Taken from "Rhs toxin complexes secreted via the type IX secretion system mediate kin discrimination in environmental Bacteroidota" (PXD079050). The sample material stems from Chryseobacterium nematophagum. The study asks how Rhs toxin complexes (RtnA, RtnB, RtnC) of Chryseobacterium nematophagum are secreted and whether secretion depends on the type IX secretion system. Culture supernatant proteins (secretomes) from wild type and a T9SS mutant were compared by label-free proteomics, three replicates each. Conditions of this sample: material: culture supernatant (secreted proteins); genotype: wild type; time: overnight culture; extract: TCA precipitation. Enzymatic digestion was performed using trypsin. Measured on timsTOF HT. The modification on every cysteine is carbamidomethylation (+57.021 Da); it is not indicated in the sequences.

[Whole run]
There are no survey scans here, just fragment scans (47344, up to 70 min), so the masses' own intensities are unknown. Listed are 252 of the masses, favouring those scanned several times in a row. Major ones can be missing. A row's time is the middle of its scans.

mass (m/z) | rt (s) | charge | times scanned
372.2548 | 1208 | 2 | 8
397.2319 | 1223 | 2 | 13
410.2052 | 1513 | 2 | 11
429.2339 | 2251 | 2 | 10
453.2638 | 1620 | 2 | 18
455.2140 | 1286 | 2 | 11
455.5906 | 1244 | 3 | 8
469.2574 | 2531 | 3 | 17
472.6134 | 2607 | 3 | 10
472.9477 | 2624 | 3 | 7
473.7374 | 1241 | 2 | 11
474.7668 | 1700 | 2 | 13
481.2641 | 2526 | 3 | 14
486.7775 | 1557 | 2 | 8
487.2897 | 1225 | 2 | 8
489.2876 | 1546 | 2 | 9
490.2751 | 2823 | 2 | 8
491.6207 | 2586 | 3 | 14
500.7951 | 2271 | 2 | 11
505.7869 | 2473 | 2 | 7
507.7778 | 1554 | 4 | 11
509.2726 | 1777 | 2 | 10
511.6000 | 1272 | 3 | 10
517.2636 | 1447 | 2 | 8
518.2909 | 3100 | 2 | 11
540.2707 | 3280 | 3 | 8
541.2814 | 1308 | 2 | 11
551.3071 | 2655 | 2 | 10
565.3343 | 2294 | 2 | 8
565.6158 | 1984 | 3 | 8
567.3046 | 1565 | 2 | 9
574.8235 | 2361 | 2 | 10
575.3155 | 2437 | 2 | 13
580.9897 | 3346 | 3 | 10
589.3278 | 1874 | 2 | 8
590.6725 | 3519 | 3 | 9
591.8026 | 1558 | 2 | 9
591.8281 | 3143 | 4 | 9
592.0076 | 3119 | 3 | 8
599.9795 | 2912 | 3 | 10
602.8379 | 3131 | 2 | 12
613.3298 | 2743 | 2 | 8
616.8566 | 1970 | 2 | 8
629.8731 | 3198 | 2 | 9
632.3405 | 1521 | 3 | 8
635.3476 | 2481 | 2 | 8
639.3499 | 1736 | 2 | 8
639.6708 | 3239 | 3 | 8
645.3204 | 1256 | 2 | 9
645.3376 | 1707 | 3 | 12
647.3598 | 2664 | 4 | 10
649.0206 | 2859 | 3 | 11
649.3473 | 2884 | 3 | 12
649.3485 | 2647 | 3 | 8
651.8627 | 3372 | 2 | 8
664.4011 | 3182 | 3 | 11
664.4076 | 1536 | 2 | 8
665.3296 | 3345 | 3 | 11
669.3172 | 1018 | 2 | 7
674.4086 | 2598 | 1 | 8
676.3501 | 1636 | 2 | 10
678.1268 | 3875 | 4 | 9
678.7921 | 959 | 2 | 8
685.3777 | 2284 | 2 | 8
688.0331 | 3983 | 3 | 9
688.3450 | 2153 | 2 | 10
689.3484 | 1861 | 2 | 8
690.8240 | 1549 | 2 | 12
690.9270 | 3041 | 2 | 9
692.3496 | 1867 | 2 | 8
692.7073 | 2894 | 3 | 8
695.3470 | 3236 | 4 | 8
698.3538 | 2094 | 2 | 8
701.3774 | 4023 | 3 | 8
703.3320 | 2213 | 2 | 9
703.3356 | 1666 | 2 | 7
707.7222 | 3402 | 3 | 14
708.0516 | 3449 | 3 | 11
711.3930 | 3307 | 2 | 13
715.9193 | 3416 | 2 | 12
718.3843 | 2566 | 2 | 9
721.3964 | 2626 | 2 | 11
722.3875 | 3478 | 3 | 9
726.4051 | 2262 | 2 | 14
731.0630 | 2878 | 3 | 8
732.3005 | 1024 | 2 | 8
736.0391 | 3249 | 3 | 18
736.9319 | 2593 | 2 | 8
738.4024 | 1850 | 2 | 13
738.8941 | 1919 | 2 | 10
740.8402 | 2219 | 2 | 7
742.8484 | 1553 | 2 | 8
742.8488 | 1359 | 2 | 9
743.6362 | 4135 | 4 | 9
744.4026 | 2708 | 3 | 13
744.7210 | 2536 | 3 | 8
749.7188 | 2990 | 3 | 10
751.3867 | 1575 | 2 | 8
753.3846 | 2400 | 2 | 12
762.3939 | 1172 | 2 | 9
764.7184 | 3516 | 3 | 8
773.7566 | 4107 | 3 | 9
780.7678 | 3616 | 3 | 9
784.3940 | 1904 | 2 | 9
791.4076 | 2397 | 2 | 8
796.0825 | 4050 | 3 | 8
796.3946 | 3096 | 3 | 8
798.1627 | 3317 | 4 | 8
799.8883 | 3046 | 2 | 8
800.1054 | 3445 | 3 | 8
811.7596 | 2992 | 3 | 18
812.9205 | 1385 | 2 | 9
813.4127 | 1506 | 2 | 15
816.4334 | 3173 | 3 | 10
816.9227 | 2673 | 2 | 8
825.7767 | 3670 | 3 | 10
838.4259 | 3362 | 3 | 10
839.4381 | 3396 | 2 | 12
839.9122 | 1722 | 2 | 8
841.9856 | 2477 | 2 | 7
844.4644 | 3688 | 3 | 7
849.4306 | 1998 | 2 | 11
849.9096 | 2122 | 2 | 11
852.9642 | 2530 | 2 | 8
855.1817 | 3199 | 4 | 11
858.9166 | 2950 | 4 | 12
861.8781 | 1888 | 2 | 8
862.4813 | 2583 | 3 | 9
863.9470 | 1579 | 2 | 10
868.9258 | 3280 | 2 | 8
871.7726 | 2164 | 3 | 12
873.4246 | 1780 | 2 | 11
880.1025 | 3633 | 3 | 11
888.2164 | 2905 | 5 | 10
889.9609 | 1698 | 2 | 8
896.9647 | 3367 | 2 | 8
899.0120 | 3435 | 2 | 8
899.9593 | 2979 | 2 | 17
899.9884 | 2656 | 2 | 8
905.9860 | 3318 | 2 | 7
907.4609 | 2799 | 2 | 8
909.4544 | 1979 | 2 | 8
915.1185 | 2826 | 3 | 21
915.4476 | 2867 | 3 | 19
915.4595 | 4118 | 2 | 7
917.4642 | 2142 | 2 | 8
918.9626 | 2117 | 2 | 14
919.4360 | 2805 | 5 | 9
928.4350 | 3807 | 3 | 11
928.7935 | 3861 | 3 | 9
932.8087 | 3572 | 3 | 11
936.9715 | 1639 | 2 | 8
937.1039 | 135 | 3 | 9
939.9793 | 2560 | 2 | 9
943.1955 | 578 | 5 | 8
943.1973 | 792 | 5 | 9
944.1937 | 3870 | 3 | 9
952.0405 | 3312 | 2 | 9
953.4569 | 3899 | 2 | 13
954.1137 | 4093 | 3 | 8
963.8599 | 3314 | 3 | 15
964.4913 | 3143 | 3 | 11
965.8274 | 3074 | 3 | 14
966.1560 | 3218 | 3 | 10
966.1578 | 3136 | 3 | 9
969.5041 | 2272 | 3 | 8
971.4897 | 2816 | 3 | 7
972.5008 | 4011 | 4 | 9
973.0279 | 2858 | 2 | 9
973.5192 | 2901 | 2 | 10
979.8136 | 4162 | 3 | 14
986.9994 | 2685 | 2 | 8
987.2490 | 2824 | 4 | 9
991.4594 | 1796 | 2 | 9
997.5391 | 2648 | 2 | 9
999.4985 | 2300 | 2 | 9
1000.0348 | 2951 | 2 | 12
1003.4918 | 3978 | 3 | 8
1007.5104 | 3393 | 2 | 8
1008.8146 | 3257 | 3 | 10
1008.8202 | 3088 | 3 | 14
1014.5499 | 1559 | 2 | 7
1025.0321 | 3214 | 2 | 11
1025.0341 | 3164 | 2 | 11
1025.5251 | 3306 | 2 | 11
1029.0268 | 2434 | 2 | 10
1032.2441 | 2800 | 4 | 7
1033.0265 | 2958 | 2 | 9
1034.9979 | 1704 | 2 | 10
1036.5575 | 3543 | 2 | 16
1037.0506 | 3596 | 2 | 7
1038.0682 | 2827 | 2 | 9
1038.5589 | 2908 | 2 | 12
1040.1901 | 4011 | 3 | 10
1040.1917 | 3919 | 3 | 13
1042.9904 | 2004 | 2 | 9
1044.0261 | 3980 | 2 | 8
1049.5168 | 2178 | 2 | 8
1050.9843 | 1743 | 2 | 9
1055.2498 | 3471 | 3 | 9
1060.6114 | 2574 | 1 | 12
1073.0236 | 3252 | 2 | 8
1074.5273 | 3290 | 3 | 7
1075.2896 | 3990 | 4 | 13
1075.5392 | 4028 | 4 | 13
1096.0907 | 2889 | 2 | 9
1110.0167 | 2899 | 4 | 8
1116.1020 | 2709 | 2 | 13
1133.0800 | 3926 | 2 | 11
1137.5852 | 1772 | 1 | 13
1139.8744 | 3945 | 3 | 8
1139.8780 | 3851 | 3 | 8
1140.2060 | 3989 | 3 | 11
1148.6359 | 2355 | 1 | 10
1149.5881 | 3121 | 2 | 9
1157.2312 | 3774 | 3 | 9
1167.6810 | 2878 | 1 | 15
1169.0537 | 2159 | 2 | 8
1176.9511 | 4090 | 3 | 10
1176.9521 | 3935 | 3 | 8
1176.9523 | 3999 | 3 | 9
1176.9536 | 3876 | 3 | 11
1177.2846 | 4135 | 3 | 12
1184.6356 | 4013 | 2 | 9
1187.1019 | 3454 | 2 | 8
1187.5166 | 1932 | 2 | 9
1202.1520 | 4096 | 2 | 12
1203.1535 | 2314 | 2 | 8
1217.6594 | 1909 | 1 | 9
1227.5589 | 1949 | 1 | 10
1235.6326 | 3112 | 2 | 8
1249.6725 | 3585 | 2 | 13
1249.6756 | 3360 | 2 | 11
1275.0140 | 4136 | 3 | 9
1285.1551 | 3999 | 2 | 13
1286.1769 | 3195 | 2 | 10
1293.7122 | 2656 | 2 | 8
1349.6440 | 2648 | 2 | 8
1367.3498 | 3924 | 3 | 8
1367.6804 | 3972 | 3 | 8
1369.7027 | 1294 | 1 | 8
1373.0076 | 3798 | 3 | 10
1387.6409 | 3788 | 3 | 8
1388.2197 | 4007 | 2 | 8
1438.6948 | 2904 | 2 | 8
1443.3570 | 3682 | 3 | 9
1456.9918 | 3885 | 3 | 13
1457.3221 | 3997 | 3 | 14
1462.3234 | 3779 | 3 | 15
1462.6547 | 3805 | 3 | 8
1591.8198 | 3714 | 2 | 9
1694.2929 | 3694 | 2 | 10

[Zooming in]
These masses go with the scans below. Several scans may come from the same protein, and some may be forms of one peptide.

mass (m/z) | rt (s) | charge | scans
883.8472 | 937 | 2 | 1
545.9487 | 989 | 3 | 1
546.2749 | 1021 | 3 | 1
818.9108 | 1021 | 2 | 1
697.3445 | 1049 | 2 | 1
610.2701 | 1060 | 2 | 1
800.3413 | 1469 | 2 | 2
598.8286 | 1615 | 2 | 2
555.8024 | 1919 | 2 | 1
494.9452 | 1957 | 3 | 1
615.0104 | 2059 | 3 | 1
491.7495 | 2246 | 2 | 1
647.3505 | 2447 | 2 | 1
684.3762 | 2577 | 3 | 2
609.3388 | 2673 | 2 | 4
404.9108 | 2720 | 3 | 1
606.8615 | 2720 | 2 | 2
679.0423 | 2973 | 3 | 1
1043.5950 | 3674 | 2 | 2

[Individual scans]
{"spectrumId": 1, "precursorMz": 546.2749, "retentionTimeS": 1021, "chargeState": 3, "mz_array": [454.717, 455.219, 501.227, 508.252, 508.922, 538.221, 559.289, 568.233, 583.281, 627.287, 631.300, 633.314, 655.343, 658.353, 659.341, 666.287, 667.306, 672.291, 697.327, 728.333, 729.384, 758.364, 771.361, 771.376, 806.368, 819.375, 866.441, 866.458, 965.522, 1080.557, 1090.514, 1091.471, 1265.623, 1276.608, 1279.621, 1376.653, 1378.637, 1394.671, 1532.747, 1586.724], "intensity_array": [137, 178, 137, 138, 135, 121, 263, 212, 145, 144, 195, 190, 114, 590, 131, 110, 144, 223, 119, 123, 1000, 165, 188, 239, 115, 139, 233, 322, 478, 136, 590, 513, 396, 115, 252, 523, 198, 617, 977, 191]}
Fragment annotation: y5 559.289; y6 +V 658.353; y7 +A 729.384; y8 +H 866.441; y9 +V 965.522; y10 +D 1080.557; y12 +NA 1265.623; y12++ 633.314; y13 +Q(deam) 1394.671; b6 672.291; b7 +V 771.361; b8++ +H 454.717; b11++ +AVS 583.281; b12 +N 1279.621; b13++ +N 697.327; y4-NH3 455.219; y13-H2O 1376.653; b12-H2O++ 631.300
Possible sequences:
* NKQ(deam)NADVHAVSNNPK: 0.60
* N(deam)KQNADVHAVSNNPK: 0.35

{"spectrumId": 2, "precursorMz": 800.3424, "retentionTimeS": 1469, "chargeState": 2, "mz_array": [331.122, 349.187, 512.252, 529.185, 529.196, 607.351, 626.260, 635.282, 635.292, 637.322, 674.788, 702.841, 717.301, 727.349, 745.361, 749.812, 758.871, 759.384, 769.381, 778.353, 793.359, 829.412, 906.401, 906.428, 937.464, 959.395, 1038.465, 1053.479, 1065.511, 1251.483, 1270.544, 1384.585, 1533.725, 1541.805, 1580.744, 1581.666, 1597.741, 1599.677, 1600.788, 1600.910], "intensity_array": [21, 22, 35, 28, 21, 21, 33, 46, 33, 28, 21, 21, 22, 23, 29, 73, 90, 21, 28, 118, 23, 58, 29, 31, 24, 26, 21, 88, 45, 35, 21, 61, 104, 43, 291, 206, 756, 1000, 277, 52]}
Fragment annotation: y3 +MAK 349.187; y4 +Y 512.252; y6 +HE 778.353; y7 +Q 906.401; y8 +F 1053.479; y10++ +SE 635.282; y11 +D 1384.585; y12++ +N 749.812; b3 +TND 331.122; b8 959.395; b10 +EY 1251.483; b10++ 626.260; b5-H2O 529.185; precursor 1599.677
Possible sequences:
* TNDSEFQHEYMAK: 0.99

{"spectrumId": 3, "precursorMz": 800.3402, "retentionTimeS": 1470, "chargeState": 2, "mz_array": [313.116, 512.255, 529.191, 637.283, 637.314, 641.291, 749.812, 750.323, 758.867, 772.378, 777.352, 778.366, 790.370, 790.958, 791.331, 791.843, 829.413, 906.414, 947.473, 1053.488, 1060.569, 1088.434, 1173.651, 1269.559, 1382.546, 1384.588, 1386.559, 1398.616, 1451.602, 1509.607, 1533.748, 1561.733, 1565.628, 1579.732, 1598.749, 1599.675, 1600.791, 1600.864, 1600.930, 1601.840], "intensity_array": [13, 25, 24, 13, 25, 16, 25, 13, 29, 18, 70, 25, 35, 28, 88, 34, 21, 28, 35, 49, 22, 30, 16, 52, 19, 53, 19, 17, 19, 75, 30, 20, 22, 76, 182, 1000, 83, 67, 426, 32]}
Same precursor as scan 2 and at about the same time. The peaks in common include scan 2's y4, y6, y7, y8, y11 and y12++.
Fragment annotation: y4 512.255; y5 +E 641.291; y6 +H 778.366; y7 +Q 906.414; y8 +F 1053.488; y10 +SE 1269.559; y11 +D 1384.588; y12++ +N 749.812; b9 1088.434; b11 +YM 1382.546; b3-H2O 313.116; b5-H2O 529.191; precursor-H2O++ 791.331; precursor-NH3++ 791.843; precursor 1599.675
Possible sequences:
* TNDSEFQHEYMAK: 0.99

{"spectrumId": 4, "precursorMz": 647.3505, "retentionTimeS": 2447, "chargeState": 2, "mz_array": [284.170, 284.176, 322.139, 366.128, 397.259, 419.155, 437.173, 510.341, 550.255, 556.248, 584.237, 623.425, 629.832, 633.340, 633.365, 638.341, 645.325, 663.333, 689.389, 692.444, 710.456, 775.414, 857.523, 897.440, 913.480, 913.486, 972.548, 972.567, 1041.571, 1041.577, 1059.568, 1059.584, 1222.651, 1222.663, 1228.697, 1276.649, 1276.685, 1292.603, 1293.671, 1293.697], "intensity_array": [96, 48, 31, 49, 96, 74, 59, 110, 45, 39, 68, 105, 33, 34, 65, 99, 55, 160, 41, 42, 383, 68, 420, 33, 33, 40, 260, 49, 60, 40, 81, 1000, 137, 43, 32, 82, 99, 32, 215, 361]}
Fragment annotation: y2 +HK 284.170; y3 +I 397.259; y4 +L 510.341; y5 +L 623.425; y6 +S 710.456; y7 +F 857.523; y8 +D 972.548; y9 +S 1059.584; y10 +Y 1222.651; b3 +AYS 322.139; b4 +D 437.173; b5 +F 584.237; b8 +SLL 897.440; y6-H2O 692.444; y9-H2O 1041.571; b4-H2O 419.155; precursor-H2O++ 638.341; internal YSD 366.128
Possible sequences:
* AYSDFSLLIHK: 0.99

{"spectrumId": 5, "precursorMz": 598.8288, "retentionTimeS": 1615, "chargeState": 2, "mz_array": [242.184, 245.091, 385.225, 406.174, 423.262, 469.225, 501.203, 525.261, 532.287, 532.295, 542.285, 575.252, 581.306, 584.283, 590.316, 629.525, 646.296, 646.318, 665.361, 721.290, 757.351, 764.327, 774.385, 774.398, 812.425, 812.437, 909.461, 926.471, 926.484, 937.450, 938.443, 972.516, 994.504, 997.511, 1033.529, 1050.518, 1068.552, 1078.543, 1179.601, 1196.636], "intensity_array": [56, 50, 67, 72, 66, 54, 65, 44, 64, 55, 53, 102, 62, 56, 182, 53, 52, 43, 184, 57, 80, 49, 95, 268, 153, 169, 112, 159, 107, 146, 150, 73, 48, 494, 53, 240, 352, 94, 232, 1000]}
Fragment annotation: y3 +YLK 423.262; y5 +NQ 665.361; y6 +F 812.425; y7 +N 926.471; y8 +A 997.511; y9 +A 1068.552; b4 385.225; b5 +F 532.287; b7 +NQ 774.385; b8 +Y 937.450; b8++ 469.225; b9 +L 1050.518; y2-H2O 242.184; y7-NH3 909.461; b7-NH3 757.351; b9-NH3 1033.529; precursor-NH3++ 590.316; precursor 1196.636; internal NQY 406.174
Possible sequences:
* KAANFNQYLK: 0.99

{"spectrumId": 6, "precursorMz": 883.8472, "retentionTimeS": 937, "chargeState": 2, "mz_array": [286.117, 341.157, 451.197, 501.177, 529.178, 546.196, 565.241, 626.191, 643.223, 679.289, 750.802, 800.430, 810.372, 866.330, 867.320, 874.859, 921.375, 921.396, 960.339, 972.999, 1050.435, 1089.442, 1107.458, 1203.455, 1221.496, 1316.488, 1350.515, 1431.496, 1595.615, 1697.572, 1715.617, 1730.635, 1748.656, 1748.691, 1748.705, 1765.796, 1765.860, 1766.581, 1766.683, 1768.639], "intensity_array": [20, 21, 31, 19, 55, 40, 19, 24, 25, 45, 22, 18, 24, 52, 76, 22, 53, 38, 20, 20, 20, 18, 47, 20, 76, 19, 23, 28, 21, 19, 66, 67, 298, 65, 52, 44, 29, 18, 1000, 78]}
Fragment annotation: y4 451.197; y5 +N 565.241; y6 +N 679.289; y8 +NQ 921.375; y9 +E 1050.435; y10 +G 1107.458; y11 +N 1221.496; y12 +E 1350.515; y14 +NM 1595.615; b3 +NGN 286.117; b5 +ME 546.196; b9 960.339; b12 +QNN 1316.488; y10-H2O 1089.442; b5-NH3 529.178; b6-NH3 643.223; precursor 1766.683
Possible sequences:
* NGNMENGENQNNGSCK: 0.99

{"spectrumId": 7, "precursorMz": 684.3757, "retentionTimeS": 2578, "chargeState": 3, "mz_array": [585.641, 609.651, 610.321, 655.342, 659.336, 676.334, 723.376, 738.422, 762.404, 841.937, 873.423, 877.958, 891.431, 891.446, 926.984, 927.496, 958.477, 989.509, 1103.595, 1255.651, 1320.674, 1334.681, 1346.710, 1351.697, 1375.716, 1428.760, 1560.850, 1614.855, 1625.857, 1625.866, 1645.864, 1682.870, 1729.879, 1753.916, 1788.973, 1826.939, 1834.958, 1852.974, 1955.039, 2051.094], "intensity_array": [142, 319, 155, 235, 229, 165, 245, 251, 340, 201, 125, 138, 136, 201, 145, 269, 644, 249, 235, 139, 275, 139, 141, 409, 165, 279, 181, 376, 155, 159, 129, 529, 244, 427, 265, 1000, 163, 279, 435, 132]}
Fragment annotation: y6 738.422; y13 1625.857; y14 +G 1682.870; y14++ 841.937; y15 +A 1753.916; y16 +V 1852.974; y16++ 926.984; b9 958.477; y16-CH4SO 1788.973; y16-H2O 1834.958
Possible sequences:
* VVVAGTFM(ox)HELIHAEILR: 0.90

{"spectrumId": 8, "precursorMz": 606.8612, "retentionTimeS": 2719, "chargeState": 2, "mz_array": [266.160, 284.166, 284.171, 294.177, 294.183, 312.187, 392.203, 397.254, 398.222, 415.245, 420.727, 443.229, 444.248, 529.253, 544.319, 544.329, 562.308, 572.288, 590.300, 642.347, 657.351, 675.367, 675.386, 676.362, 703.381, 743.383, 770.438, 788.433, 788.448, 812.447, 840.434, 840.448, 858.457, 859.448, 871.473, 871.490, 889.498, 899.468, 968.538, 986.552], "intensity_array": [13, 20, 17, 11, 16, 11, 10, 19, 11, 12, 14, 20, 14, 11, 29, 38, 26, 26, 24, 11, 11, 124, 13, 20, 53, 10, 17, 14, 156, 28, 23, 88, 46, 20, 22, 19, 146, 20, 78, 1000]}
Fragment annotation: y2 +HK 284.171; y3 +I 397.254; y4 +F 544.329; y5 +M 675.367; y6 +L 788.448; y7 +T 889.498; y8 +P 986.552; y2-H2O 266.160; y7-H2O 871.490; y8-H2O 968.538; internal LMF 392.203; internal FIH 398.222; internal PTLMF 590.300; internal PTLMFI 703.381
Possible sequences:
* IIPTLMFIHK: 0.99

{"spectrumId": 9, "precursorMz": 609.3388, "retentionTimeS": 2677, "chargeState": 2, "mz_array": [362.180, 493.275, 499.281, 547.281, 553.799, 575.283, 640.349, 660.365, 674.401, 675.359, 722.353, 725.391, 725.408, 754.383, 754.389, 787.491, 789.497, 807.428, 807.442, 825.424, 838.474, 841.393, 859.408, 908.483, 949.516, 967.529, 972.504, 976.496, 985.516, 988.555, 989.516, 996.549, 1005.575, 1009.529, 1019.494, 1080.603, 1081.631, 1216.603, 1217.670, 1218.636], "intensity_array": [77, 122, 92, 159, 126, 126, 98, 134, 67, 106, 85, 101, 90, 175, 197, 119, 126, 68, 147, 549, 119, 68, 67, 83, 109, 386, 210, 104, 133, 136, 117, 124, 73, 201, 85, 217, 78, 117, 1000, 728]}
Fragment annotation: y6 725.391; y7 +L 838.474; y8 +E 967.529; y9 +I 1080.603; b4 493.275; b5 +F 640.349; b6 +N 754.389; b7 +A 825.424; b8 +F 972.504; y8-H2O 949.516; b3-H2O 362.180; b7-H2O 807.428; precursor 1217.670
Possible sequences:
* HIELFNAFVK: 0.99
Probably mixed in: LPTTFISIDGR [z=2] - y5 547.281; y6 660.365; y8 908.483; y9 1009.529

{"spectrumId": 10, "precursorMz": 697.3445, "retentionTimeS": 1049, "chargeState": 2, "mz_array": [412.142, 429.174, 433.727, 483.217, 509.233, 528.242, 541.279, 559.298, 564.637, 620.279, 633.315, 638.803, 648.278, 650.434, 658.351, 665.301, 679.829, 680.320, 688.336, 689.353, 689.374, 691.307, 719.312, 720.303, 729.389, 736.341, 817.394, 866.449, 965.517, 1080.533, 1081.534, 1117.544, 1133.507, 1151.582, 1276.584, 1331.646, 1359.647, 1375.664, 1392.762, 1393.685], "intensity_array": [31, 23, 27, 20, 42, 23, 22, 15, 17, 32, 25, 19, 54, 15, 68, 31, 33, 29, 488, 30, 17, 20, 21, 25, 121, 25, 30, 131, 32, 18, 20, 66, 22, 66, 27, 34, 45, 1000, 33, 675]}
Fragment annotation: y6 658.351; y7 +A 729.389; y8 +H 866.449; y8++ 433.727; y9 +V 965.517; y11 +AD 1151.582; y12++ +N 633.315; b4 429.174; b5 +V 528.242; b6 +H 665.301; b7 +A 736.341; y5-H2O 541.279; b4-NH3 412.142; b6-NH3 648.278; b7-NH3 719.312; b8-H2O 817.394; b11-NH3 1133.507; precursor-H2O++ 688.336; precursor 1393.685
Possible sequences:
* QNADVHAVSNNPK: 0.99

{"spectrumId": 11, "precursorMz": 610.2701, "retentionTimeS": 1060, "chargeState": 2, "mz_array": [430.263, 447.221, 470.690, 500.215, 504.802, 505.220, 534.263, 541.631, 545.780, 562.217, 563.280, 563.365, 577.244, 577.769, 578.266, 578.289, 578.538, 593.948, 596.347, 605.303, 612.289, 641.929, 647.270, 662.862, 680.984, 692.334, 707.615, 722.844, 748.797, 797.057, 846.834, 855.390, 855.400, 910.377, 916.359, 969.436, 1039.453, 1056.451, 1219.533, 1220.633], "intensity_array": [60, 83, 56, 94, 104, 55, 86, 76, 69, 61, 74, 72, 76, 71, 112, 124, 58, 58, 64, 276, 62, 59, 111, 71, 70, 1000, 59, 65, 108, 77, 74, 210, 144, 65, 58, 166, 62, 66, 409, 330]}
Fragment annotation: y5 534.263; y6 +A 605.303; y7 +S 692.334; y8 +Y 855.400; y9 +N 969.436; y10 +S 1056.451; y10-NH3 1039.453; precursor 1219.533
Possible sequences:
* YSNYSASSNAR: 0.99

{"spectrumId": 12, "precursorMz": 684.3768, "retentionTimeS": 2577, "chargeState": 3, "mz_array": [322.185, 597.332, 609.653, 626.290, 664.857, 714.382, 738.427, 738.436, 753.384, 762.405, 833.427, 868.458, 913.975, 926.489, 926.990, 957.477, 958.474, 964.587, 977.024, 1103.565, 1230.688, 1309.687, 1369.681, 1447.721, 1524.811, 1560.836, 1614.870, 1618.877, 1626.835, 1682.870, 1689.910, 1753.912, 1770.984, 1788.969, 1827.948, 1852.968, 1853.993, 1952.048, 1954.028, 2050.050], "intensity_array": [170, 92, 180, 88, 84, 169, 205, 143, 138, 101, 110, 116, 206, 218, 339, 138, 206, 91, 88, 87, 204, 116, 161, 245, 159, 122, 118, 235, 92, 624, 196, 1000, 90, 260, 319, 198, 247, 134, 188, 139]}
Same precursor as scan 7 and at about the same time. Shared peaks include scan 7's b9, y6, y14, y15, y16 and y16++.
Fragment annotation: y6 738.427; y8 +LI 964.587; y10 +HE 1230.688; y12 +FM(ox) 1524.811; y14 +GT 1682.870; y15 +A 1753.912; y16 +V 1852.968; y16++ 926.990; y17 +V 1952.048; b9 958.474; y14-CH4SO 1618.877; y14-NH3++ 833.427; y15-CH4SO 1689.910; y15-H2O++ 868.458; y16-CH4SO 1788.969; internal IHA 322.185
Possible sequences:
* VVVAGTFM(ox)HELIHAEILR: 0.99

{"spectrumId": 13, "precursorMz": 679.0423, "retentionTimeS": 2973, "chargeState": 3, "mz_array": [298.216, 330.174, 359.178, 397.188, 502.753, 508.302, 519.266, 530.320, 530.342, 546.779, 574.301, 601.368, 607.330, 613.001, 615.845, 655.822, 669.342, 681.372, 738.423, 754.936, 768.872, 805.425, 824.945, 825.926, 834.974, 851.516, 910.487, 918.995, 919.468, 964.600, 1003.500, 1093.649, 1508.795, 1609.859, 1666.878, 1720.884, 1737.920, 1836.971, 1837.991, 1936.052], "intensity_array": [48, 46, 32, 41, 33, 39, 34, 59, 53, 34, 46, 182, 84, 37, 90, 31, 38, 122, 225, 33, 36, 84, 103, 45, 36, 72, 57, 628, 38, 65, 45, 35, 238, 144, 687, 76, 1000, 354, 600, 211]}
Relative to scan 7, this peptide measures about 16.00 Da lighter. Recurring here: scan 7's y6. Moved by the same mass, divided by the ion's charge: scan 7's y13 to 1609.859, y14 to 1666.878, y15 to 1737.920, y16 to 1836.971, y16++ to 918.995.
Fragment annotation: y4 530.320; y5 +A 601.368; y6 +H 738.423; y7 +I 851.516; y8 +L 964.600; y9 +E 1093.649; y10++ +H 615.845; y11++ +M 681.372; y12 +F 1508.795; y13 +T 1609.859; y14 +G 1666.878; y15 +A 1737.920; y16 +V 1836.971; y16++ 918.995; y16+++ 613.001; y17 +V 1936.052; b3 +VVV 298.216; b8 805.425; y10-NH3++ 607.330; y14-H2O++ 824.945; y15-NH3 1720.884; y16-NH3++ 910.487
Possible sequences:
* VVVAGTFMHELIHAEILR: 0.99

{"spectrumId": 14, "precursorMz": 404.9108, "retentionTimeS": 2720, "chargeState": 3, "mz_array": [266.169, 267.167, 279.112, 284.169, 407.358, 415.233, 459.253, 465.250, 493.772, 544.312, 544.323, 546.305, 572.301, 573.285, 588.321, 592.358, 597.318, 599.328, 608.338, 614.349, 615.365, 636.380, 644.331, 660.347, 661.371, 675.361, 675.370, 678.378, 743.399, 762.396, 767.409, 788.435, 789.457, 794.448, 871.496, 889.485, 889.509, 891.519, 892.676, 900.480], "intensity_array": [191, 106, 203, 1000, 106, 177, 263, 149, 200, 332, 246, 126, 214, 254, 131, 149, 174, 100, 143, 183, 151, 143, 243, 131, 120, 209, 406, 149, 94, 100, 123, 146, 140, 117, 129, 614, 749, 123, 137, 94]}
The same neutral mass as scan 8, at another charge and at about the same time. The peaks in common include scan 8's y2, y4, y5, y6 and y7.
Fragment annotation: y2 +HK 284.169; y4 +FI 544.323; y5 +M 675.361; y6 +L 788.435; y7 +T 889.485; y8++ +P 493.772; y7-H2O 871.496
Possible sequences:
* IIPTLMFIHK: 0.99

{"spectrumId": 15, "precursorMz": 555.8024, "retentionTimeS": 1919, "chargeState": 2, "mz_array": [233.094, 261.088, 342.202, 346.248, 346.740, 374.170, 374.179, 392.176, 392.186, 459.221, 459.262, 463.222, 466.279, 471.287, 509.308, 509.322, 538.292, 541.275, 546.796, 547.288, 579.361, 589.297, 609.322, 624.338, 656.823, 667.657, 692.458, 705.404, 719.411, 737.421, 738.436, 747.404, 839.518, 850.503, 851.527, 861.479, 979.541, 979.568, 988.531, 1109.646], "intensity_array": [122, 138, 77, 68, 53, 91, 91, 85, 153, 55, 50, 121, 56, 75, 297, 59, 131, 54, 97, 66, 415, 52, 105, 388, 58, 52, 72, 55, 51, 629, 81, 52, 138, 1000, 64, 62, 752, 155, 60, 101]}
Fragment annotation: y3 +AKK 346.248; y4 +Y 509.308; y5 +D 624.338; y6 +L 737.421; y7 +L 850.503; y8 +E 979.541; b2 +ME 261.088; b3 +L 374.179; y6-H2O 719.411; a2 233.094; precursor-H2O++ 546.796; precursor-NH3++ 547.288; internal LLD 342.202; internal LDYA 463.222
Possible sequences:
* MELLDYAKK: 0.99

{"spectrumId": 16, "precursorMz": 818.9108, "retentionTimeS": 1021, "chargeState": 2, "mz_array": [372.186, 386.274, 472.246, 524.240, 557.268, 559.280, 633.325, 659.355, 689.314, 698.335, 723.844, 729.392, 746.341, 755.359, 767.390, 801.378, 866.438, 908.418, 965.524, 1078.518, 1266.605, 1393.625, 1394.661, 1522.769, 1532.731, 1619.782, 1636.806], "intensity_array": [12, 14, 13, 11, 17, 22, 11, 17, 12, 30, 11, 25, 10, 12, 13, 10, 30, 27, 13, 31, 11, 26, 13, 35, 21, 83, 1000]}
Against scan 10, the neutral mass is about 243.13 Da heavier. Shared peaks include that scan's y7, y8, y9 and y12++. Shifted by that mass: that scan's b6 to 908.418 (b8 here).
Fragment annotation: y4 472.246; y5 +S 559.280; y7 +AV 729.392; y8 +H 866.438; y9 +V 965.524; y12++ +NAD 633.325; y13 +Q(deam) 1394.661; y14 +K 1522.769; b3 +NKQ(deam) 372.186; b5 +NA 557.268; b8 +DVH 908.418; b10 +AV 1078.518; b13 +SNN 1393.625; y13-NH3++ 689.314; precursor 1636.806
Possible sequences:
* NKQ(deam)NADVHAVSNNPK: 0.75
* NKQN(deam)ADVHAVSNNPK: 0.20

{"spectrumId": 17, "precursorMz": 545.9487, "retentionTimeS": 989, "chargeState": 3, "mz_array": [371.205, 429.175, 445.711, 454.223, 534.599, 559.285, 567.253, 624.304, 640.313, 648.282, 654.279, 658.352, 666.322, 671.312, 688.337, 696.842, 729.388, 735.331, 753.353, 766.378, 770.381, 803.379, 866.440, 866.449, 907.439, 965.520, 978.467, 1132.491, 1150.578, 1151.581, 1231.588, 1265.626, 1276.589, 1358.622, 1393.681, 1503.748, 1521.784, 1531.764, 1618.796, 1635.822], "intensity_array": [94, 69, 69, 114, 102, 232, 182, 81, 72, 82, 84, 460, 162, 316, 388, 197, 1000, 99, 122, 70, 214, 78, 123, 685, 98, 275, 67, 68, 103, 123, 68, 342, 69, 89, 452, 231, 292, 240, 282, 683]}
Compared with scan 10, the neutral mass is about 242.15 Da heavier. The peaks in common include scan 10's y6, y7, y8, y9 and y11. Shifted by that mass: scan 10's b4 to 671.312 (b6 here), b5 to 770.381 (b7 here), b6 to 907.439 (b8 here).
Fragment annotation: y5 559.285; y6 +V 658.352; y7 +A 729.388; y8 +H 866.449; y9 +V 965.520; y11 +AD 1151.581; y12 +N 1265.626; y13 +Q 1393.681; y14 +K 1521.784; b3 +NKQ 371.205; b6 +NAD 671.312; b7 +V 770.381; b8 +H 907.439; b8++ 454.223; b9 +A 978.467; y12-H2O++ 624.304; y13-H2O++ 688.337; b6-NH3 654.279; b7-NH3 753.353; b8-NH3++ 445.711; precursor 1635.822; internal QNAD 429.175
Possible sequences:
* NKQNADVHAVSNNPK: 0.99

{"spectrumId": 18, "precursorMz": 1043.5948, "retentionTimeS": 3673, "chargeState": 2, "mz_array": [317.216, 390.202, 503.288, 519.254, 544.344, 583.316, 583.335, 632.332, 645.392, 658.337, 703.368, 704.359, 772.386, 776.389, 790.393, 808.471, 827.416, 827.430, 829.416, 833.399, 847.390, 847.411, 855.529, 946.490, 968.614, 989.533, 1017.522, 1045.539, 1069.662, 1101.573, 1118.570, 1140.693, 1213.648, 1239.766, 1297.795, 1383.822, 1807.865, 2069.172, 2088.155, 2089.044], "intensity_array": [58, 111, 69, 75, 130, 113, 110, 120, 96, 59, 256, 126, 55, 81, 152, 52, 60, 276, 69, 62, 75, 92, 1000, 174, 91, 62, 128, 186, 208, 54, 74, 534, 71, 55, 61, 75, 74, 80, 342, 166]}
Fragment annotation: y3 +GLK 317.216; y5 +NI 544.344; y6 +T 645.392; y8 +PL 855.529; y9 +L 968.614; y10 +T 1069.662; y11 +A 1140.693; y12 +V 1239.766; y14 +SG 1383.822; b3 +IEF 390.202; b4 +I 503.288; b5 +E 632.332; b6 +A 703.368; b7 +S 790.393; b8 +G 847.411; b9 +V 946.490; b10 +A 1017.522; b11 +T 1118.570; b7-H2O 772.386; b8-H2O 829.416; b12-H2O 1213.648; a10 989.533
Possible sequences:
* IEFIEASGVATLPLTNIGLK: 0.99

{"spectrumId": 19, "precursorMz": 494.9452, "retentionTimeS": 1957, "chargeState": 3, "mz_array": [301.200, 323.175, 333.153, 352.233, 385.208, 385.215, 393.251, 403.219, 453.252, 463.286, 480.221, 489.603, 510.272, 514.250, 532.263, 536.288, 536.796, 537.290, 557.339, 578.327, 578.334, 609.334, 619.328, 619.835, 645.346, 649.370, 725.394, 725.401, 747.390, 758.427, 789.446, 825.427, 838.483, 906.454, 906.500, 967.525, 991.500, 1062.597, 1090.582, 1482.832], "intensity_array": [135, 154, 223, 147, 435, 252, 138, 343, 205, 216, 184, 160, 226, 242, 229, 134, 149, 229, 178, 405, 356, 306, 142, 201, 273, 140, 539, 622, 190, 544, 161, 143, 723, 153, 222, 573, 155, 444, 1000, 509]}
Compared with scan 9, this peptide measures about 265.15 Da heavier. The peaks in common include that scan's y6, y7 and y8. Moved by the same mass: that scan's b4 to 758.427 (b6 here), b7 to 1090.582 (b9 here).
Fragment annotation: y3 +FVK 393.251; y5 +NA 578.327; y6 +F 725.401; y7 +L 838.483; y8 +E 967.525; y10++ +HI 609.334; b3 +HKH 403.219; b5 +IE 645.346; b5++ 323.175; b6 +L 758.427; b7++ +F 453.252; b8++ +N 510.272; b9 +A 1090.582; b10++ +F 619.328; y9-H2O 1062.597; b3-H2O 385.208; b9-H2O++ 536.796; b9-NH3++ 537.290; internal FNA 333.153; internal FNAF 480.221
Possible sequences:
* HKHIELFNAFVK: 0.99

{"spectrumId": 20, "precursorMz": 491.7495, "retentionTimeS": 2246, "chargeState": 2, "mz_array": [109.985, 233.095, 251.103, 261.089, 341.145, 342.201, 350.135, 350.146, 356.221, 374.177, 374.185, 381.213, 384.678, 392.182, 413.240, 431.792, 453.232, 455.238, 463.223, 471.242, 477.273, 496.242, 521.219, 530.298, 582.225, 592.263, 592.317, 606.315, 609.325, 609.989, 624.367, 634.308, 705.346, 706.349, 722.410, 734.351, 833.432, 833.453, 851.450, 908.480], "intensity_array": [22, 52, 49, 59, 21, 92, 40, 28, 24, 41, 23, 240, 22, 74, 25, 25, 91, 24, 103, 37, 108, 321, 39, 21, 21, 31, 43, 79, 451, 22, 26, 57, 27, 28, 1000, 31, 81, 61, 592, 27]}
Compared with scan 15, this peptide measures about 128.11 Da lighter. The peaks in common include scan 15's b2 and b3. Shifted by that mass: that scan's y5 to 496.242 (y4 here), y6 to 609.325 (y5 here), y7 to 722.410 (y6 here), y8 to 851.450 (y7 here).
Fragment annotation: y3 +YAK 381.213; y4 +D 496.242; y5 +L 609.325; y6 +L 722.410; y7 +E 851.450; b2 +ME 261.089; b3 +L 374.177; y7-H2O 833.432; a2 233.095; internal LLD 342.201; internal DYA 350.135; internal ELL 356.221; internal LDY 392.182; internal LDYA 463.223
Possible sequences:
* MELLDYAK: 0.99

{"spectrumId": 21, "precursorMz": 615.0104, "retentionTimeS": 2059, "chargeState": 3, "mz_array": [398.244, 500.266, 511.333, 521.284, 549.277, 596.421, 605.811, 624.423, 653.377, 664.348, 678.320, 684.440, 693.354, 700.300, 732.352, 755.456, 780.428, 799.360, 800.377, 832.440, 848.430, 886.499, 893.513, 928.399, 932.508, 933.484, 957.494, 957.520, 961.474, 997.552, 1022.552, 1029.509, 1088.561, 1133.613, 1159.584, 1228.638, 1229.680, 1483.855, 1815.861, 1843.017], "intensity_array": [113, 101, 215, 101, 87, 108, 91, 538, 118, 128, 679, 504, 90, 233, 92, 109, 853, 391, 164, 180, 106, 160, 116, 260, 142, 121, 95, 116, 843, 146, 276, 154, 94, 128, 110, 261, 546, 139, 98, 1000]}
Fragment annotation: y6 684.440; y8 +SD 886.499; y10 +SD 1088.561; b4 511.333; b5 +L 624.423; b6 +M 755.456; b8 +SD 957.520; b10 +SD 1159.584; a5 596.421; precursor 1843.017
Possible sequences:
* RLIQLMSDSDPLKAQK: 0.90

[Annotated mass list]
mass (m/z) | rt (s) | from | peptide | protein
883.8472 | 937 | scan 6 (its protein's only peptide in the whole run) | NGNMENGENQNNGSCK | Type III effector (A0A3M7L9J4) (rests on one peptide)
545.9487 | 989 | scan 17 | NKQNADVHAVSNNPK | MBL fold metallo-hydrolase (A0A3M7L8J4)
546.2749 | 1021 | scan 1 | NKQ(deam)NADVHAVSNNPK (site uncertain) | MBL fold metallo-hydrolase (A0A3M7L8J4)
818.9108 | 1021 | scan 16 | NKQ(deam)NADVHAVSNNPK (site uncertain) | MBL fold metallo-hydrolase (A0A3M7L8J4)
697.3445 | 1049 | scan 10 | QNADVHAVSNNPK | MBL fold metallo-hydrolase (A0A3M7L8J4)
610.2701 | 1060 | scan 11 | YSNYSASSNAR | Uncharacterized protein (A0A3M7TJF5)
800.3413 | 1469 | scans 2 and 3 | TNDSEFQHEYMAK | Uncharacterized protein (A0A3M7LB22)
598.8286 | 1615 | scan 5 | KAANFNQYLK | Uncharacterized protein (A0A3M7LB22)
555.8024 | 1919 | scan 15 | MELLDYAKK | Uncharacterized protein (A0A3M7LB22)
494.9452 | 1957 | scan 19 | HKHIELFNAFVK | Uncharacterized protein (A0A3M7LB22)
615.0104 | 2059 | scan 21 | RLIQLMSDSDPLKAQK | VOC family protein (A0A3M7L7A8)
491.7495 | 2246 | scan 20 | MELLDYAK | Uncharacterized protein (A0A3M7LB22)
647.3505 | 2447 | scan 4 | AYSDFSLLIHK | DUF47 domain-containing protein (A0A3M7LBC6)
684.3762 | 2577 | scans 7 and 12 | VVVAGTFM(ox)HELIHAEILR | Uncharacterized protein (A0A3M7LB22)
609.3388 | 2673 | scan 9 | HIELFNAFVK | Uncharacterized protein (A0A3M7LB22)
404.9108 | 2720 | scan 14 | IIPTLMFIHK | VOC family protein (A0A3M7L7A8)
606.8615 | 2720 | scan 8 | IIPTLMFIHK | VOC family protein (A0A3M7L7A8)
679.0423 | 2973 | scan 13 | VVVAGTFMHELIHAEILR | Uncharacterized protein (A0A3M7LB22)
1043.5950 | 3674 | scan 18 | IEFIEASGVATLPLTNIGLK | TlpA family protein disulfide reductase (A0A3M7L803)

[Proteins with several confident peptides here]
- Scans 1, 10, 16 and 17: 2 peptides of MBL fold metallo-hydrolase (D1632_16035, A0A3M7L8J4). These scans cover residues 173-187 of its 324 residues.
- Scans 2, 3, 5, 7, 9, 12, 13, 15, 19 and 20: 7 peptides of Uncharacterized protein (D1632_10240, A0A3M7LB22). These scans cover residues 407-416, 467-484, 499-519 and 522-534 of its 596 residues.
- Scans 8, 14 and 21: 2 peptides of VOC family protein (D1632_12800, A0A3M7L7A8). These scans cover residues 124-133 and 251-266 of its 288 residues.